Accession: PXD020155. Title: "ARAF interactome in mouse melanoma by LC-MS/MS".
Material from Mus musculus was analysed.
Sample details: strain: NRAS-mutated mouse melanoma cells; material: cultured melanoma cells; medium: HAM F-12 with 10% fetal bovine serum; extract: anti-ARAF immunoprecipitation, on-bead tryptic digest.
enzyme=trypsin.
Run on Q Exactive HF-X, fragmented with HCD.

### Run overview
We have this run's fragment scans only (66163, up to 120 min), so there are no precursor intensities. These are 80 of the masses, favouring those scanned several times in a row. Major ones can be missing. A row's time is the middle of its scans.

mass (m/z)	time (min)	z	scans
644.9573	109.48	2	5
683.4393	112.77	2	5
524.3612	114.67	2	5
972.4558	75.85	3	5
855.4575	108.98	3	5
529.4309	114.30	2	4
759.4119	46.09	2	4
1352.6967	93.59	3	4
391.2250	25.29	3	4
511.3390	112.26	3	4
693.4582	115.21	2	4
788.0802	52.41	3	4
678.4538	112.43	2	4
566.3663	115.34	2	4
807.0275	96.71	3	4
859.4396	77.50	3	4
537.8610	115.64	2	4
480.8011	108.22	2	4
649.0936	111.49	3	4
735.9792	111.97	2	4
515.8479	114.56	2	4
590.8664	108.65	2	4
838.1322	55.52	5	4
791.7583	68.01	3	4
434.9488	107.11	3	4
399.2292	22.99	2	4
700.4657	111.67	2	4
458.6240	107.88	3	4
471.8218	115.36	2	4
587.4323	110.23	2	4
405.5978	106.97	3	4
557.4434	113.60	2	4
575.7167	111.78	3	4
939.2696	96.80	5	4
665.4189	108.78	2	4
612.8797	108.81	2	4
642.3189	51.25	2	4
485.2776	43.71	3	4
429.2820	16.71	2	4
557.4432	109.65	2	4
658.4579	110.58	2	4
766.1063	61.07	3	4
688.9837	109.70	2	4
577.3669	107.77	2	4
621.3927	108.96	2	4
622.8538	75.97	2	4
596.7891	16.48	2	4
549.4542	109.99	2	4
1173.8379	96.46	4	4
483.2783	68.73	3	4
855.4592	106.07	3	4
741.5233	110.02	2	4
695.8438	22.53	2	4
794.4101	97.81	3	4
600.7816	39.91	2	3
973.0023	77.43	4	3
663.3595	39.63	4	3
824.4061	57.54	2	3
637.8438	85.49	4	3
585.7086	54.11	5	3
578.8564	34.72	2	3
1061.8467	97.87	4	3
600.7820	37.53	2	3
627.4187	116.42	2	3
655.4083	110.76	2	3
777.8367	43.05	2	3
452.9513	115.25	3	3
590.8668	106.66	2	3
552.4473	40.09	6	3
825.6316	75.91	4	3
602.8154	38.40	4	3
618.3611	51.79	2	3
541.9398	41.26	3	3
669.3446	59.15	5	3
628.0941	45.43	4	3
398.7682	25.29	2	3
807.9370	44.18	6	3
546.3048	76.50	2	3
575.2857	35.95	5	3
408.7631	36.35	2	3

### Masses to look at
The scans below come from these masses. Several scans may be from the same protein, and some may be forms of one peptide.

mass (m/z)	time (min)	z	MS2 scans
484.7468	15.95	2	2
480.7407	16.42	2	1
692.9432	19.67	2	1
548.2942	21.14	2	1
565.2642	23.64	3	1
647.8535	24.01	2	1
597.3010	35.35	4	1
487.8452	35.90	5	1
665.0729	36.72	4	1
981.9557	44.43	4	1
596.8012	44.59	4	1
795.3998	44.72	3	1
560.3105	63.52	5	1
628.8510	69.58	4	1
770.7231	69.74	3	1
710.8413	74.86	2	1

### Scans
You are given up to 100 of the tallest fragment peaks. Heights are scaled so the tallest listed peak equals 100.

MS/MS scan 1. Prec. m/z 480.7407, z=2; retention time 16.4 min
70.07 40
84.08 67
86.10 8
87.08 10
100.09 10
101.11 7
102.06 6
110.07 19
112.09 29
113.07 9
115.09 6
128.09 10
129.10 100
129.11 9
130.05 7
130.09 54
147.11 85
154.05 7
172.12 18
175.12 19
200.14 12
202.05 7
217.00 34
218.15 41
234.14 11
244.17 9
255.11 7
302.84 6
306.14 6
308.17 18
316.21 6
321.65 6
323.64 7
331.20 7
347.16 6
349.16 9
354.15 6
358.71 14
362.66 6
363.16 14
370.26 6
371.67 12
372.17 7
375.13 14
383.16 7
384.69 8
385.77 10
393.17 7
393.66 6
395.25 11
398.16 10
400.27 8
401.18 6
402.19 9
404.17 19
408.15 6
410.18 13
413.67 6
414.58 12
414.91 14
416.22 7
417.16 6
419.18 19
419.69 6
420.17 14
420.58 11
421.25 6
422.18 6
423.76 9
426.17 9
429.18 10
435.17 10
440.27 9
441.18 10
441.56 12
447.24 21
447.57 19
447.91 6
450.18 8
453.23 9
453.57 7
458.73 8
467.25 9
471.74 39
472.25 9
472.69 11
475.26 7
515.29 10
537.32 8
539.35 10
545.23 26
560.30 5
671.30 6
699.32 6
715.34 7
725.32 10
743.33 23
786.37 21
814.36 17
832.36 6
Interpretation: (ac)-SDRSGPTAK, 99%
Protein: Protein PRRC2A (Prrc2a, Q7TSC1)
What each peak is: imm(P) = 70.07, imm(K-17) = 84.08, imm(K) = 101.11, a1 = 102.06, imm(R-17) = 112.09, y1-18 = 129.10, imm(R) = 129.11, b1 = 130.05, y1-17 = 130.09, y1 = 147.11, y2-18 = 200.14, y2 = 218.15, b6^2 = 321.65, y7^2 = 358.71, b7-18^2 = 363.16, b7^2 = 372.17, b3 = 401.18, y8^2 = 416.22, precursor-18^2 = 471.74, b5 = 545.23, y6 = 560.30, a7 = 715.34, b7-18 = 725.32, b7 = 743.33, a8 = 786.37, b8 = 814.36

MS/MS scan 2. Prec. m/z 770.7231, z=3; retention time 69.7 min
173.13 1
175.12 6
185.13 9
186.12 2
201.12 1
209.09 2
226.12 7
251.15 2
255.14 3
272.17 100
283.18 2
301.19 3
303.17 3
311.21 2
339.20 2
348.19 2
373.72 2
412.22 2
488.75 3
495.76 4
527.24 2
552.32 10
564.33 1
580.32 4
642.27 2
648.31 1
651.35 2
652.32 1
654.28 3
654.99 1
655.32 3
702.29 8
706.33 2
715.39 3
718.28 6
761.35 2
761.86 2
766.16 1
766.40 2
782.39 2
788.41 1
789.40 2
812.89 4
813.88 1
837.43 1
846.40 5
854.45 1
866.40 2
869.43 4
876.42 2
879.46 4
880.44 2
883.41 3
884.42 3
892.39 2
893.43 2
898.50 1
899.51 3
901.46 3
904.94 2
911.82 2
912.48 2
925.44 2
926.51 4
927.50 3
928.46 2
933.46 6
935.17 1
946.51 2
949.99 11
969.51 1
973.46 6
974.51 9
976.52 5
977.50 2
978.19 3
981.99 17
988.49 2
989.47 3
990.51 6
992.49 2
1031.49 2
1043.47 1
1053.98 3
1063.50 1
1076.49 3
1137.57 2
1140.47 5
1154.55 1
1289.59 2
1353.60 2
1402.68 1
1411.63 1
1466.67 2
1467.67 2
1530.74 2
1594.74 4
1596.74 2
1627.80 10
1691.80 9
Interpretation: ALYPGALGRPPPM(ox)PPMNFDPR, 95%; alternatively ALYPGALGRPPPMPPM(ox)NFDPR, 5%
Protein: Protein PRRC2A (Prrc2a, Q7TSC1)
What each peak is under the best match: y1 = 175.12, b2 = 185.13, internal-PGA = 226.12, y2-17 = 255.14, y2 = 272.17, internal-PGAL = 339.20, b3 = 348.19, internal-PGALGR = 552.32, y5 = 648.31, internal-PPMNFD = 702.29, y12^2 = 706.33, y14^2 = 812.89, y15-64^2 = 837.43, y15^2 = 869.43, b17-17^2 = 880.44, b9 = 899.51, y17-64^2 = 901.46, y16^2 = 904.94, y17^2 = 933.46, y18-64^2 = 949.99, y8 = 973.46, y18^2 = 981.99

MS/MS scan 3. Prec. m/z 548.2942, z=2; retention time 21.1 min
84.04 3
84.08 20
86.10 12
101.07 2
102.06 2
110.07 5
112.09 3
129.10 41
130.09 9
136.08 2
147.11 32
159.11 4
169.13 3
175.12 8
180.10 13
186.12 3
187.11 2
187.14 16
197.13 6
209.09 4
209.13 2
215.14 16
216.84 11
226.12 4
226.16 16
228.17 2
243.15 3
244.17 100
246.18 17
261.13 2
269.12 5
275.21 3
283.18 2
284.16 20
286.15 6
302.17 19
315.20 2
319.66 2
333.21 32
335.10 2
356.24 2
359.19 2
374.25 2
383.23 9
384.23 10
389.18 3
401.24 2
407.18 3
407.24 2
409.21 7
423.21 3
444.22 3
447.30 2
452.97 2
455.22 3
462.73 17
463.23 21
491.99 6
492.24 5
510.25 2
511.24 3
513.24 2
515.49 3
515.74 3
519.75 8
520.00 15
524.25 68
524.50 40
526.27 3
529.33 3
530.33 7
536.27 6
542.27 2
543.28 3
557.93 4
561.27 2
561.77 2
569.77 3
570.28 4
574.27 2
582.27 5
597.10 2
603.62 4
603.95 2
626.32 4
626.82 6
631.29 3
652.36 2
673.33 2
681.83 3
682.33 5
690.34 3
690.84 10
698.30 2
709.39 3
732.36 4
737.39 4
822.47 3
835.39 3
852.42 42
Interpretation: ERGTPPVDPK, 99%
Protein: Protein PRRC2A (Prrc2a, Q7TSC1)
What each peak is: imm(E-18) = 84.04, imm(K-17) = 84.08, a1 = 102.06, imm(R-17) = 112.09, y1-18 = 129.10, y1-17 = 130.09, y1 = 147.11, y2-18 = 226.16, y2 = 244.17, b2-17 = 269.12, b2 = 286.15, b6^2 = 319.66, y3 = 359.19, internal-PPVD = 409.21, b4 = 444.22, b5-17 = 524.25, y6 = 652.36, a7 = 709.39, b7 = 737.39, b8-17 = 835.39, b8 = 852.42

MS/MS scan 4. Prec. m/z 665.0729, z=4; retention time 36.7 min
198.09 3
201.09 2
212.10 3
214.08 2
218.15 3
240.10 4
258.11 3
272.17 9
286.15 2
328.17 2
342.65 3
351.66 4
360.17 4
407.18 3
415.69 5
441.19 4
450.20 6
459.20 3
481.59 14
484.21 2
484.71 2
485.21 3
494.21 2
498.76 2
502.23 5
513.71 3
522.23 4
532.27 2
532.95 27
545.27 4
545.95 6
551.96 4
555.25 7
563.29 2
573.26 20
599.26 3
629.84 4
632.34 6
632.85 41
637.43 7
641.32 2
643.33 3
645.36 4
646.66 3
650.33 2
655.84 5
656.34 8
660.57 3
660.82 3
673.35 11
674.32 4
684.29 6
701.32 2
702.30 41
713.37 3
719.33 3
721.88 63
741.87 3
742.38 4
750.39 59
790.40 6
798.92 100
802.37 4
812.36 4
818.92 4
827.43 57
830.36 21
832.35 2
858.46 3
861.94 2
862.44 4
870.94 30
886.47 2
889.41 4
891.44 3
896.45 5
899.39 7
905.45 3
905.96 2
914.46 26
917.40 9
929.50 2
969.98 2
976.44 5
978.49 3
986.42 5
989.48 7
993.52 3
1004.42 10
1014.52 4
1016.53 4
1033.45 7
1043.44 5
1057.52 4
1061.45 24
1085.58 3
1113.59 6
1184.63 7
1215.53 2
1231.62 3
Interpretation: ERESAEQSSGPGPSLRPQNSTTWR, 99%
Protein: Protein PRRC2A (Prrc2a, Q7TSC1)
What each peak is: internal-AE = 201.09, internal-GPG = 212.10, internal-EQ-18 = 240.10, internal-EQ = 258.11, b2 = 286.15, b6-18^2 = 342.65, b6^2 = 351.66, b7^2 = 415.69, b8-18^2 = 450.20, b8^2 = 459.20, y12^3 = 481.59, b4-18 = 484.21, b4 = 502.23, b10-18^2 = 522.23, y14^3 = 532.95, a5 = 545.27, y15^3 = 551.96, b5-18 = 555.25, y4 = 563.29, b5 = 573.26, b12-18^2 = 599.26, y10^2 = 629.84, y5 = 650.33, precursor-18^4 = 660.57, precursor-17^4 = 660.82, y11^2 = 673.35, b6-18 = 684.29, b6 = 702.30, y12-17^2 = 713.37, y12^2 = 721.88, y13-17^2 = 741.87, y13-17^2 iso1 = 742.38, y13^2 = 750.39, y14-17^2 = 790.40, y14^2 = 798.92, a7 = 802.37, b7-18 = 812.36, y15-17^2 = 818.92, y15^2 = 827.43, b7 = 830.36, y16-18^2 = 861.94, y16-18^2 iso1 = 862.44, y16^2 = 870.94, a8 = 889.41, b8-18 = 899.39, y17-18^2 = 905.45, y17^2 = 914.46, b8 = 917.40, y18-17^2 = 969.98, a9 = 976.44, y18^2 = 978.49, b9-18 = 986.42, y8 = 989.48, b9 = 1004.42, a10 = 1033.45, b10-18 = 1043.44, b10 = 1061.45, b12 = 1215.53

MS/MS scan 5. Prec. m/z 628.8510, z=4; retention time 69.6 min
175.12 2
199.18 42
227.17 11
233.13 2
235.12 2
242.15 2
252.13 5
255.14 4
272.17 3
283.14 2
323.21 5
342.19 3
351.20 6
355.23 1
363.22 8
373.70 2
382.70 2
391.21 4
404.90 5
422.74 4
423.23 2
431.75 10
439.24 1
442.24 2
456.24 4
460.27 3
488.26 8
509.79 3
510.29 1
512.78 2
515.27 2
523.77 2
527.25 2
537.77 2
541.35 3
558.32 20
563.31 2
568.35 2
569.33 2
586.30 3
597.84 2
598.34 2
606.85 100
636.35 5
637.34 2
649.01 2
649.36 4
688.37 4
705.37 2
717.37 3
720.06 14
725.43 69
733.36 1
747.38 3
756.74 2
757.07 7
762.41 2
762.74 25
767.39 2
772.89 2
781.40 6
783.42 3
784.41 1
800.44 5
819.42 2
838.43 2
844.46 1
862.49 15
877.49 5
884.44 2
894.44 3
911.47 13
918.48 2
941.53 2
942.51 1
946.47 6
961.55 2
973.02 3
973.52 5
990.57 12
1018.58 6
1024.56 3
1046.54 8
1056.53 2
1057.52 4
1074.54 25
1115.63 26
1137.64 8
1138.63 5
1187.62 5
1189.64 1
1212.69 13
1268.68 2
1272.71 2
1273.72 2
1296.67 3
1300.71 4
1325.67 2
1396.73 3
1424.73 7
Interpretation: LLQGRPPLDFYPPGVHPSGLVPR, 99%
Protein: Protein PRRC2A (Prrc2a, Q7TSC1)
What each peak is: y1 = 175.12, a2 = 199.18, b2 = 227.17, internal-LQ = 242.15, internal-PPG = 252.13, y2-17 = 255.14, y2 = 272.17, internal-QGR = 342.19, internal-PPGV = 351.20, b3 = 355.23, y7^2 = 363.22, internal-PGVH = 391.21, y12^3 = 404.90, y8-18^2 = 422.74, y8-17^2 = 423.23, y8^2 = 431.75, internal-QGRP = 439.24, internal-PPGVH = 488.26, y10^2 = 509.79, y5 = 541.35, y11^2 = 558.32, b5 = 568.35, y12-18^2 = 597.84, y12-18^2 iso1 = 598.34, y12^2 = 606.85, y18^3 = 649.01, y13^2 = 688.37, y20^3 = 720.06, y7 = 725.43, internal-PPLDFY = 733.36, y21^3 = 762.74, y22^3 = 800.44, y15^2 = 819.42, y8 = 862.49, y9 = 961.55, y18^2 = 973.02, y18^2 iso1 = 973.52, b9 = 990.57, y10 = 1018.58, y11 = 1115.63, b10 = 1137.64, y12 = 1212.69, a11 = 1272.71, a11 iso1 = 1273.72, b11 = 1300.71

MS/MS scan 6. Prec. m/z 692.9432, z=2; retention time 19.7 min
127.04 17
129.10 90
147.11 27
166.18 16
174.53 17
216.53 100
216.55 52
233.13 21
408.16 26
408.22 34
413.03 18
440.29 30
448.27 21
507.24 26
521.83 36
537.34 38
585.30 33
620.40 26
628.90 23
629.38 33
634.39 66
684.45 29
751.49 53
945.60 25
Interpretation: RAGPIKKPPPPVK, 90%
Protein: Protein PRRC2A (Prrc2a, Q7TSC1)
What each peak is: y1-18 = 129.10, y1 = 147.11, y4 = 440.29, b10^2 = 521.83, y5 = 537.34, y6 = 634.39, b7 = 751.49, b9 = 945.60

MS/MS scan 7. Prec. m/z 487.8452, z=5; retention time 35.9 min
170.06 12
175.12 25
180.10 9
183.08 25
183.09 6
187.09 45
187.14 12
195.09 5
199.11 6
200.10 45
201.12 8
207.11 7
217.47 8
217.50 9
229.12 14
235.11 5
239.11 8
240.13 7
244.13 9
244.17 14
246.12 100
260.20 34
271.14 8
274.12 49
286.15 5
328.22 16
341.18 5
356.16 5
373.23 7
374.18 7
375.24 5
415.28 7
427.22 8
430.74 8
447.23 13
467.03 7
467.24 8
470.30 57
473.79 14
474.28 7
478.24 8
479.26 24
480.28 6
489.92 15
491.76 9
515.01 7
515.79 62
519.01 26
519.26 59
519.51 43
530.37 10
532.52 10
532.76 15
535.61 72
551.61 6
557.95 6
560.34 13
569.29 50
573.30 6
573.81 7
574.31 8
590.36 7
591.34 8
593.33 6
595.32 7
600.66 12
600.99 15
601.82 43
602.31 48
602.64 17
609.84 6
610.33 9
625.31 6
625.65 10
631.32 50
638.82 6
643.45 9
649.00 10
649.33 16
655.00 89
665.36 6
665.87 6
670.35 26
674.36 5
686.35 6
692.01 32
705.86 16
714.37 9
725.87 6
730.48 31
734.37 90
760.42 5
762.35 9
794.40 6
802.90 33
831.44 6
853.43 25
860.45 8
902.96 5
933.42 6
Interpretation: SWAQASVTHGAHGDGGRASNLLSR, 99%
Protein: Protein PRRC2A (Prrc2a, Q7TSC1)
What each peak is: y1 = 175.12, internal-HG = 195.09, internal-AQ = 200.10, internal-VT = 201.12, internal-TH = 239.11, a2 = 246.12, internal-AQA = 271.14, b2 = 274.12, y3 = 375.24, y13^3 = 447.23, y15^3 = 489.92, y10^2 = 515.79, y16^3 = 535.61, y17^3 = 569.29, y11^2 = 573.30, y12^2 = 601.82, y18^3 = 602.31, y19^3 = 631.32, y20^3 = 655.00, y13^2 = 670.35, y14^2 = 705.86, y15-17^2 = 725.87, y15^2 = 734.37, y16-17^2 = 794.40, y16^2 = 802.90, y17^2 = 853.43, y18^2 = 902.96

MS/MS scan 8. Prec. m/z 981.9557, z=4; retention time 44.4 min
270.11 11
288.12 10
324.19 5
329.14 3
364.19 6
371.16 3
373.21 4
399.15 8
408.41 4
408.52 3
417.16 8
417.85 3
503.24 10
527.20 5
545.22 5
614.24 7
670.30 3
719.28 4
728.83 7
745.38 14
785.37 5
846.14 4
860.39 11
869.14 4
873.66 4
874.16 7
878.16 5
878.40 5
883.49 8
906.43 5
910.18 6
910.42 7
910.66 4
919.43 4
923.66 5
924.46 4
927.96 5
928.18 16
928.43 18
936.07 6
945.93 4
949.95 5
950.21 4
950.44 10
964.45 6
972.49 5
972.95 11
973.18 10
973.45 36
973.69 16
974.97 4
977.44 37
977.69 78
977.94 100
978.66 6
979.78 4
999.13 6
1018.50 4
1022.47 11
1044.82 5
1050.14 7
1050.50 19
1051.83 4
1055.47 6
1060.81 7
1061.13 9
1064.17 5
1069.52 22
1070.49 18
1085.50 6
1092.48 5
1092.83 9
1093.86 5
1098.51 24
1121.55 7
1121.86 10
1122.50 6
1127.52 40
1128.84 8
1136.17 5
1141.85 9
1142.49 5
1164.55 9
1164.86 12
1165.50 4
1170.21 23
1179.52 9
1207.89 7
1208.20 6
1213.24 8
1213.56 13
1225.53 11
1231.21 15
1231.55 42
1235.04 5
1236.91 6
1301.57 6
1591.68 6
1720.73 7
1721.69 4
Interpretation: ESAEQSSGPGPSLRPQNSTTWRDGGGRGPDDLEGPDSK, 90%
Protein: Protein PRRC2A (Prrc2a, Q7TSC1)
What each peak is: b3-18 = 270.11, b3 = 288.12, internal-AEQ = 329.14, y7-18^2 = 364.19, b4-18 = 399.15, b4 = 417.16, y5 = 503.24, b5-18 = 527.20, b5 = 545.22, b6-18 = 614.24, b7 = 719.28, y15^2 = 728.83, y7 = 745.38, b22^3 = 785.37, y8 = 860.39, y35^4 = 910.18, y35^4 iso1 = 910.42, precursor-18^4 = 977.44, precursor-17^4 = 977.69, precursor-17^4 iso1 = 977.94, y28^3 = 999.13, b30^3 = 1022.47, y30^3 = 1050.50, y10-17 = 1055.47, b31^3 = 1060.81, y31^3 = 1069.52, b32^3 = 1098.51, y33^3 = 1127.52, y34^3 = 1170.21, y35^3 = 1213.24, b36^3 = 1231.21, b36^3 iso1 = 1231.55, y36^3 = 1236.91

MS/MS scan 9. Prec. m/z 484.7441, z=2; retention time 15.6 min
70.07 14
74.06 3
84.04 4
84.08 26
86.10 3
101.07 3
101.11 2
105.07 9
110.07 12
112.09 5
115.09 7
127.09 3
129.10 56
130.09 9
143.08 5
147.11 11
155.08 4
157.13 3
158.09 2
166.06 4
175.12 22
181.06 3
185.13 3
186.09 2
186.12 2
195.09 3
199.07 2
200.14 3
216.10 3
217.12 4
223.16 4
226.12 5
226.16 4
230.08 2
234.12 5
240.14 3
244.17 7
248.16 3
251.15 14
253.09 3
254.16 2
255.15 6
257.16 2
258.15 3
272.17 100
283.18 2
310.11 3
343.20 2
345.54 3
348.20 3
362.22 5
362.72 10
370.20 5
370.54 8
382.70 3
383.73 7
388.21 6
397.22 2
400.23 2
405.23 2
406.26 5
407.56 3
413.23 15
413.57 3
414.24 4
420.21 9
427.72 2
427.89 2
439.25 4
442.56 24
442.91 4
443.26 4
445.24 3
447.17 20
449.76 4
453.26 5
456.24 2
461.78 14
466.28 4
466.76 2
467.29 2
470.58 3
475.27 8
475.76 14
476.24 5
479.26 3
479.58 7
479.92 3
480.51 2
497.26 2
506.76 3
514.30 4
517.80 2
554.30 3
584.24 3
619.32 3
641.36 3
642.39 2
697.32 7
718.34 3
Interpretation: LHHGHDPR, 98%
Protein: Protein PRRC2A (Prrc2a, Q7TSC1)
What each peak is: imm(P) = 70.07, imm(L/I) = 86.10, imm(H) = 110.07, imm(R-17) = 112.09, y1-17 = 158.09, y1 = 175.12, a2 = 223.16, b2 = 251.15, y2-18 = 254.16, y2-17 = 255.15, y2 = 272.17, internal-GHD = 310.11, b3-18 = 370.20, b3 = 388.21, internal-HGHD = 447.17, b6 = 697.32, y6 = 718.34

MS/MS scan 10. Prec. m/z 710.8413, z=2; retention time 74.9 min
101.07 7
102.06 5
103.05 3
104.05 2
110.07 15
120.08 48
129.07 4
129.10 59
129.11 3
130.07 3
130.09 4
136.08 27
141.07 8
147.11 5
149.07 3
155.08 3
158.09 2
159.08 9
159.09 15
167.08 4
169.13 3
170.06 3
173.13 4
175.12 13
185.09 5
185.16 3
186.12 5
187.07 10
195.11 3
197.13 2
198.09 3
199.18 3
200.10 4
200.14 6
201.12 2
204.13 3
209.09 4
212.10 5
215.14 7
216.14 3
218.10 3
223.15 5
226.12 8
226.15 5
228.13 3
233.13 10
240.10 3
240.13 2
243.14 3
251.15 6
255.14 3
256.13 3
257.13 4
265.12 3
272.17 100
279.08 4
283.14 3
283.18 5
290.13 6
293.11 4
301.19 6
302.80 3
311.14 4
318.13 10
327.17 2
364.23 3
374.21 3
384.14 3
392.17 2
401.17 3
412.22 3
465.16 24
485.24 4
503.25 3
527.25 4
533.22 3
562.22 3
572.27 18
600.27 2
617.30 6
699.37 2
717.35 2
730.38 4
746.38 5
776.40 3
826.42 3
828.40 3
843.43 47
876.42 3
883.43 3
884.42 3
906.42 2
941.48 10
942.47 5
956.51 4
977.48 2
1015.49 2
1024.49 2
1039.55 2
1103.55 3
Interpretation: WMM(ox)IPPYVDPR, 99%
Protein: Protein PRRC2A (Prrc2a, Q7TSC1)
What each peak is: imm(M) = 104.05, imm(R) = 129.11, imm(Y) = 136.08, y1-17 = 158.09, imm(W) = 159.09, y1 = 175.12, y2-17 = 255.14, y2 = 272.17, a2 = 290.13, b2 = 318.13, internal-MM(ox)I = 392.17, b3-64 = 401.17, b3 = 465.16, internal-PPYVD = 572.27, y6 = 746.38, y7 = 843.43, y8 = 956.51, y9-64 = 1039.55, y9 = 1103.55

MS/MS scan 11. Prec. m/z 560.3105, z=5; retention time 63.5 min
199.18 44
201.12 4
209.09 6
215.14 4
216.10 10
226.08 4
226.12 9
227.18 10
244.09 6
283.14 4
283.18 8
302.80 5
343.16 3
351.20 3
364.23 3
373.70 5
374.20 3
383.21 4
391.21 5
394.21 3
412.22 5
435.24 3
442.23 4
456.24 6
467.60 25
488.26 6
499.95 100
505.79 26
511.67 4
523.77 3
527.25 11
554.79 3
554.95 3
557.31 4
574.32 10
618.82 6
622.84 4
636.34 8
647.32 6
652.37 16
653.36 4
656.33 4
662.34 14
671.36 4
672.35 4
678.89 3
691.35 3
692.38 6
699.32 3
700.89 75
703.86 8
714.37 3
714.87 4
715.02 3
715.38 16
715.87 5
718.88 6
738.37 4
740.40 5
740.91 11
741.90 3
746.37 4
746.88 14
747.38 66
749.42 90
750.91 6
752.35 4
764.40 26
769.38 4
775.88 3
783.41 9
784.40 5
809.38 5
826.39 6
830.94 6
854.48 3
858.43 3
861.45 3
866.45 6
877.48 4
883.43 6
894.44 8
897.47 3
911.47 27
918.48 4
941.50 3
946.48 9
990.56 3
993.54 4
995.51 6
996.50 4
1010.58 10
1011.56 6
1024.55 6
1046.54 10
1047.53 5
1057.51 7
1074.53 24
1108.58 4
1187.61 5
Against scan 5, this peptide measures about 285.14 Da heavier. Shared peaks include that scan's b2. Moved by the same mass, divided by the ion's charge: that scan's y7 to 1010.58 (y9 here), y7^2 to 505.79 (y9^2 here), y8^2 to 574.32 (y10^2 here), y10^2 to 652.37 (y12^2 here), y11^2 to 700.89 (y13^2 here).
Interpretation: LLQGRPPLDFYPPGVHPSGLVPRER, 90%
Protein: Protein PRRC2A (Prrc2a, Q7TSC1)
What each peak is: a2 = 199.18, b2 = 227.18, internal-PPGV = 351.20, y10^3 = 383.21, internal-PGVH = 391.21, y12^3 = 435.24, y13^3 = 467.60, internal-PPGVH = 488.26, y14^3 = 499.95, y9^2 = 505.79, y10^2 = 574.32, y12^2 = 652.37, y13-17^2 = 692.38, y13^2 = 700.89, y14-17^2 = 740.91, y14^2 = 749.42, y15^2 = 830.94, y9-17 = 993.54, y9 = 1010.58

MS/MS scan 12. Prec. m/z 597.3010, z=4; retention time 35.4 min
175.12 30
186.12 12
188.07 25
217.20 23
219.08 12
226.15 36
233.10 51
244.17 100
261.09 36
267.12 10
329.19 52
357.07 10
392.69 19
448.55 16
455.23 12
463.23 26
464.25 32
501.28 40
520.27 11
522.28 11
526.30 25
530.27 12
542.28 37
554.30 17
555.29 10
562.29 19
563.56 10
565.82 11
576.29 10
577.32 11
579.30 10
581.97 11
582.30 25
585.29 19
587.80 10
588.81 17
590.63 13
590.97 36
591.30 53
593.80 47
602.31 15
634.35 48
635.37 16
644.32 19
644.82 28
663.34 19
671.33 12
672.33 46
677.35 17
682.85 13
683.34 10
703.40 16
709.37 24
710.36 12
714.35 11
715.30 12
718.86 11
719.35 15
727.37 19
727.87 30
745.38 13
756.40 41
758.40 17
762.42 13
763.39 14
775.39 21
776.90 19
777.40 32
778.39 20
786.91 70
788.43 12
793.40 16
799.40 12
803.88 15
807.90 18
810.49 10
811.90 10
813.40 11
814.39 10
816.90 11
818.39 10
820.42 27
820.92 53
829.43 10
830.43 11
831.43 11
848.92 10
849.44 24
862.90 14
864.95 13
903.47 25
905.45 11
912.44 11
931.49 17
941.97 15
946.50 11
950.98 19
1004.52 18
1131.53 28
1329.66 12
Interpretation: MEPKGDGVGSTRQPPSQGLGYPK, 99%
Protein: Protein PRRC2A (Prrc2a, Q7TSC1)
What each peak is: y2-18 = 226.15, a2 = 233.10, y2 = 244.17, b2 = 261.09, b13^3 = 448.55, internal-PKGDG = 455.23, y4 = 464.25, y10^2 = 522.28, y6 = 634.35, b13^2 = 672.33, y21^3 = 709.37, b7 = 715.30, y7-17 = 745.38, y14^2 = 758.40, y7 = 762.42, y15-17^2 = 778.39, y15^2 = 786.91, b16-18^2 = 803.88, b8 = 814.39, y8-18 = 831.43, y8 = 849.44, y17^2 = 864.95, y19-18^2 = 941.97, y9 = 946.50, y19^2 = 950.98

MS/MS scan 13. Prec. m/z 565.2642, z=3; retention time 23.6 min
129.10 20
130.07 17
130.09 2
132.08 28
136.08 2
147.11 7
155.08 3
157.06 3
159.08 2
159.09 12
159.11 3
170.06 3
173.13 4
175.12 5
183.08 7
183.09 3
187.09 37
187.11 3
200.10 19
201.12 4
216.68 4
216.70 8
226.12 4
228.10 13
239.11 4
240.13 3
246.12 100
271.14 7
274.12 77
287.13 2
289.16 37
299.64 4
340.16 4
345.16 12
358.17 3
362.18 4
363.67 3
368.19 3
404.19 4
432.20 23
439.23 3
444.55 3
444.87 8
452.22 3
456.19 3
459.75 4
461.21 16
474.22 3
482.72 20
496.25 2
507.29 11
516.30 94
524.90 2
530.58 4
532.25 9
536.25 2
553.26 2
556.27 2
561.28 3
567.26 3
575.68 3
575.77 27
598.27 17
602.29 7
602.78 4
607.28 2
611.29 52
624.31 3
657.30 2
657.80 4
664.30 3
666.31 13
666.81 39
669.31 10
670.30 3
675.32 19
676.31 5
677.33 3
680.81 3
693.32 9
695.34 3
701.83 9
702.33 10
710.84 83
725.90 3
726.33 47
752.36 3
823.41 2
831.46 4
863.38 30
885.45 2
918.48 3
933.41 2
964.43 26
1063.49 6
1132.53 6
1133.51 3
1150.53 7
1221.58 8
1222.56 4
Against scan 7, the neutral mass is about 741.42 Da lighter. Shared peaks include scan 7's b2 and y1. Moved by the same mass, divided by the ion's charge: that scan's y13^2 to 299.64 (y6^2 here), y15^2 to 363.67 (y8^2 here), y16^2 to 432.20 (y9^2 here), y17^2 to 482.72 (y10^2 here), y18^2 to 532.25 (y11^2 here).
Interpretation: SWAQASVTHGAHGDGGR, 99%
Protein: Protein PRRC2A (Prrc2a, Q7TSC1)
What each peak is: internal-AS = 159.08, imm(W) = 159.09, internal-SV-28 = 159.11, internal-VT-28 = 173.13, y1 = 175.12, internal-SV = 187.11, internal-AQ = 200.10, internal-VT = 201.12, internal-TH = 239.11, a2 = 246.12, internal-AQA = 271.14, b2 = 274.12, internal-QAS = 287.13, y3 = 289.16, y6^2 = 299.64, b3 = 345.16, internal-AQAS = 358.17, y8^2 = 363.67, y4 = 404.19, y9^2 = 432.20, y5 = 461.21, y10^2 = 482.72, y11^2 = 532.25, y16^3 = 536.25, y12-17^2 = 567.26, y12^2 = 575.77, y6 = 598.27, y13^2 = 611.29, y14-18^2 = 666.31, y14-17^2 = 666.81, y7 = 669.31, y14^2 = 675.32, y15-18^2 = 701.83, y15-17^2 = 702.33, y15^2 = 710.84, y8 = 726.33, y9 = 863.38, y10 = 964.43, y11 = 1063.49, y12-18 = 1132.53, y12-17 = 1133.51, y12 = 1150.53, y13 = 1221.58

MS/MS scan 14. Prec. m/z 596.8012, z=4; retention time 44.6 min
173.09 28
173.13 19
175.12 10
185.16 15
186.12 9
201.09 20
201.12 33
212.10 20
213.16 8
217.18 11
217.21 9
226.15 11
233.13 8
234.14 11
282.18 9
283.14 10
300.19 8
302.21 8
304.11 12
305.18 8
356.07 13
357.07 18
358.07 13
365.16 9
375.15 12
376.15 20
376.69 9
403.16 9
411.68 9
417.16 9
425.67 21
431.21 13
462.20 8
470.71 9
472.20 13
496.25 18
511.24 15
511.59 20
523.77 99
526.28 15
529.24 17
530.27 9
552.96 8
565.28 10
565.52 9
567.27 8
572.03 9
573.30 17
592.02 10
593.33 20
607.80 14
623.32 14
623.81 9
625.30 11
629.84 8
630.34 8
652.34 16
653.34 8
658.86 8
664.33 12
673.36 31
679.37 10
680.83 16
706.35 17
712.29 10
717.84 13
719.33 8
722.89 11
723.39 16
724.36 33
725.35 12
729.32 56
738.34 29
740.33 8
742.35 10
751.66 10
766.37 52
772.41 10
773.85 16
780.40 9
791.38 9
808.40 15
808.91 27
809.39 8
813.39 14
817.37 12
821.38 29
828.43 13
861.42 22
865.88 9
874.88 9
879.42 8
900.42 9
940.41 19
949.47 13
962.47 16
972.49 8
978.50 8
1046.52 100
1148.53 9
Interpretation: AENKGNDPNVSLVPKDGTGWASK, 99%
Protein: Protein PRRC2A (Prrc2a, Q7TSC1)
What each peak is: a2 = 173.09, b2 = 201.09, y2 = 234.14, internal-VSL-18 = 282.18, internal-VSL = 300.19, y3 = 305.18, b7^2 = 365.16, b9-17^2 = 462.20, b9^2 = 470.71, b10-18^2 = 511.24, y10^2 = 523.77, y5-18 = 530.27, y11^2 = 573.30, y12^2 = 629.84, y12^2 iso1 = 630.34, y13^2 = 673.36, y7 = 706.35, b7-17 = 712.29, y14^2 = 722.89, y14^2 iso1 = 723.39, b7 = 729.32, y8 = 821.38, y16^2 = 828.43, b9 = 940.41, y9 = 949.47, y10 = 1046.52
Likely interfering peptide: TSDAPYDSADDWSEHISSSGKK, 4+, precursor 596.51. Ions: b3 = 304.11, b4 = 375.15, b5 = 472.20, y6 = 593.33

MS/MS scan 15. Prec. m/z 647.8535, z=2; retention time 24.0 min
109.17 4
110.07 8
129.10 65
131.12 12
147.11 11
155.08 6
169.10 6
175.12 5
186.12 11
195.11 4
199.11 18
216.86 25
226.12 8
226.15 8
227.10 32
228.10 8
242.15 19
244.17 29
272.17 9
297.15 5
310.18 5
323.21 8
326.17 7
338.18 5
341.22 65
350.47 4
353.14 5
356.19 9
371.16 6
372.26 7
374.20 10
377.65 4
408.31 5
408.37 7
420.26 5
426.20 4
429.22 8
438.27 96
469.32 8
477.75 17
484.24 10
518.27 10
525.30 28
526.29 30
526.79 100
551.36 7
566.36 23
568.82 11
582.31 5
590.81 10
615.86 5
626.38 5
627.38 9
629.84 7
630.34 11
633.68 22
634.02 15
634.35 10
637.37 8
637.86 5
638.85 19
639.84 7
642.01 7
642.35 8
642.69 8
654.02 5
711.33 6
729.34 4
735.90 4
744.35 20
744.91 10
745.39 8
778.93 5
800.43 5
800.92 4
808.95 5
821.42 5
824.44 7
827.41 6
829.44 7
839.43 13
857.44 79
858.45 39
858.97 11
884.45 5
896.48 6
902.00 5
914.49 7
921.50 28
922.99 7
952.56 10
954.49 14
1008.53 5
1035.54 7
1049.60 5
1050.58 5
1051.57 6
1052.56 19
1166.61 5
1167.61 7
Interpretation: KGTSPGSELPPPK, 99%
Protein: Protein PRRC2A (Prrc2a, Q7TSC1)
What each peak is: y1-18 = 129.10, y1 = 147.11, b2-17 = 169.10, b2 = 186.12, y2-18 = 226.15, y2 = 244.17, y3-18 = 323.21, y3 = 341.22, b4-18 = 356.19, internal-PGSE = 371.16, b4 = 374.20, y4-18 = 420.26, b9^2 = 429.22, y4 = 438.27, b10^2 = 477.75, internal-PGSEL = 484.24, y5 = 551.36, precursor-18^2 = 638.85, b8 = 744.35, a9 = 829.44, b9-18 = 839.43, b9 = 857.44, y9 = 921.50, b10 = 954.49, y10 = 1008.53, y12 = 1166.61

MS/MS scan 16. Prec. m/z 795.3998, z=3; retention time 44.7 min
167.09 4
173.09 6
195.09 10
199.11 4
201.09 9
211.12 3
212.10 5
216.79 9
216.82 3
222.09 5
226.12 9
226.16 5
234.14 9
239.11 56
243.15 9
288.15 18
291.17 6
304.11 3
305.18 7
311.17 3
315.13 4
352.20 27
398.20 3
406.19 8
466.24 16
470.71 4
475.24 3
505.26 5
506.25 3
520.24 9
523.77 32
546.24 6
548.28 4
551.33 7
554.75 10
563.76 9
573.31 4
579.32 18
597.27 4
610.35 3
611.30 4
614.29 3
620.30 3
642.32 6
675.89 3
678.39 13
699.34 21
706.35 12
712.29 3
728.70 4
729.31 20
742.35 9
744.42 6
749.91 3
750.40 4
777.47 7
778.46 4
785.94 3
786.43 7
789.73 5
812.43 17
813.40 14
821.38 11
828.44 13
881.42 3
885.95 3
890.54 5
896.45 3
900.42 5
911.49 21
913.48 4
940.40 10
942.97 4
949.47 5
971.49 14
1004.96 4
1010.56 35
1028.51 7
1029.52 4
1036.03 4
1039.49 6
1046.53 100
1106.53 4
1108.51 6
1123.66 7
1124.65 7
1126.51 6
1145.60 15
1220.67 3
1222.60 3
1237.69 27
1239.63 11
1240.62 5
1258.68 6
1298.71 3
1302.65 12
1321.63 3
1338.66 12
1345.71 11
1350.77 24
Same neutral mass as scan 14, at another charge and at about the same time. Recurring here: that scan's y3, y7, y8, y9, y10, y10^2, y11^2 and y16^2.
Interpretation: AENKGNDPNVSLVPKDGTGWASK, 99%
Protein: Protein PRRC2A (Prrc2a, Q7TSC1)
What each peak is: a2 = 173.09, b2 = 201.09, internal-PN = 212.10, internal-PK = 226.16, y2 = 234.14, internal-NK = 243.15, y3-17 = 288.15, y3 = 305.18, internal-PNV = 311.17, b3 = 315.13, internal-PNVS = 398.20, y9-18^2 = 466.24, b9^2 = 470.71, y9^2 = 475.24, b10^2 = 520.24, y10^2 = 523.77, y5 = 548.28, b11-18^2 = 554.75, b11^2 = 563.76, y11^2 = 573.31, b6-17 = 597.27, internal-PNVSLV = 610.35, b12-18^2 = 611.30, b6 = 614.29, b12^2 = 620.30, y7 = 706.35, b7-17 = 712.29, y21^3 = 728.70, b7 = 729.31, precursor-17^3 = 789.73, y8 = 821.38, y16^2 = 828.44, y17^2 = 885.95, b9 = 940.40, y18^2 = 942.97, y9 = 949.47, y19^2 = 971.49, y10-18 = 1028.51, b10 = 1039.49, y10 = 1046.53, b11-18 = 1108.51, b11 = 1126.51, y11 = 1145.60, y12 = 1258.68, b13-17 = 1321.63, b13 = 1338.66, y13 = 1345.71

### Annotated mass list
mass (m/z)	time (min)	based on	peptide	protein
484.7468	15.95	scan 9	LHHGHDPR	Prrc2a
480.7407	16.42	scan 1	(ac)-SDRSGPTAK	Prrc2a
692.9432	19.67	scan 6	RAGPIKKPPPPVK	Prrc2a
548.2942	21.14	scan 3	ERGTPPVDPK	Prrc2a
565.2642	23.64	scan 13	SWAQASVTHGAHGDGGR	Prrc2a
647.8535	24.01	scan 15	KGTSPGSELPPPK	Prrc2a
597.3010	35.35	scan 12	MEPKGDGVGSTRQPPSQGLGYPK	Prrc2a
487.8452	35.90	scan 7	SWAQASVTHGAHGDGGRASNLLSR	Prrc2a
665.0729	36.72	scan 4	ERESAEQSSGPGPSLRPQNSTTWR	Prrc2a
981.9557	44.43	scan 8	ESAEQSSGPGPSLRPQNSTTWRDGGGRGPDDLEGPDSK	Prrc2a
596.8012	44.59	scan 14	AENKGNDPNVSLVPKDGTGWASK	Prrc2a
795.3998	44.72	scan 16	AENKGNDPNVSLVPKDGTGWASK	Prrc2a
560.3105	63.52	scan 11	LLQGRPPLDFYPPGVHPSGLVPRER	Prrc2a
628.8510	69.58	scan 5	LLQGRPPLDFYPPGVHPSGLVPR	Prrc2a
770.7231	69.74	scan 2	ALYPGALGRPPPM(ox)PPMNFDPR (site uncertain)	Prrc2a
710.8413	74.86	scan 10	WMM(ox)IPPYVDPR	Prrc2a

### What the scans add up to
- Scans 1, 2, 3, 4, 5, 6, 7, 8, 9, 10, 11, 12, 13, 14, 15 and 16: 15 peptides of Protein PRRC2A (Prrc2a, Q7TSC1). These scans cover residues 2-10, 67-89, 141-164, 185-232, 375-387, 615-637, 702-758, 779-788 and 947-959 of its 2158 residues.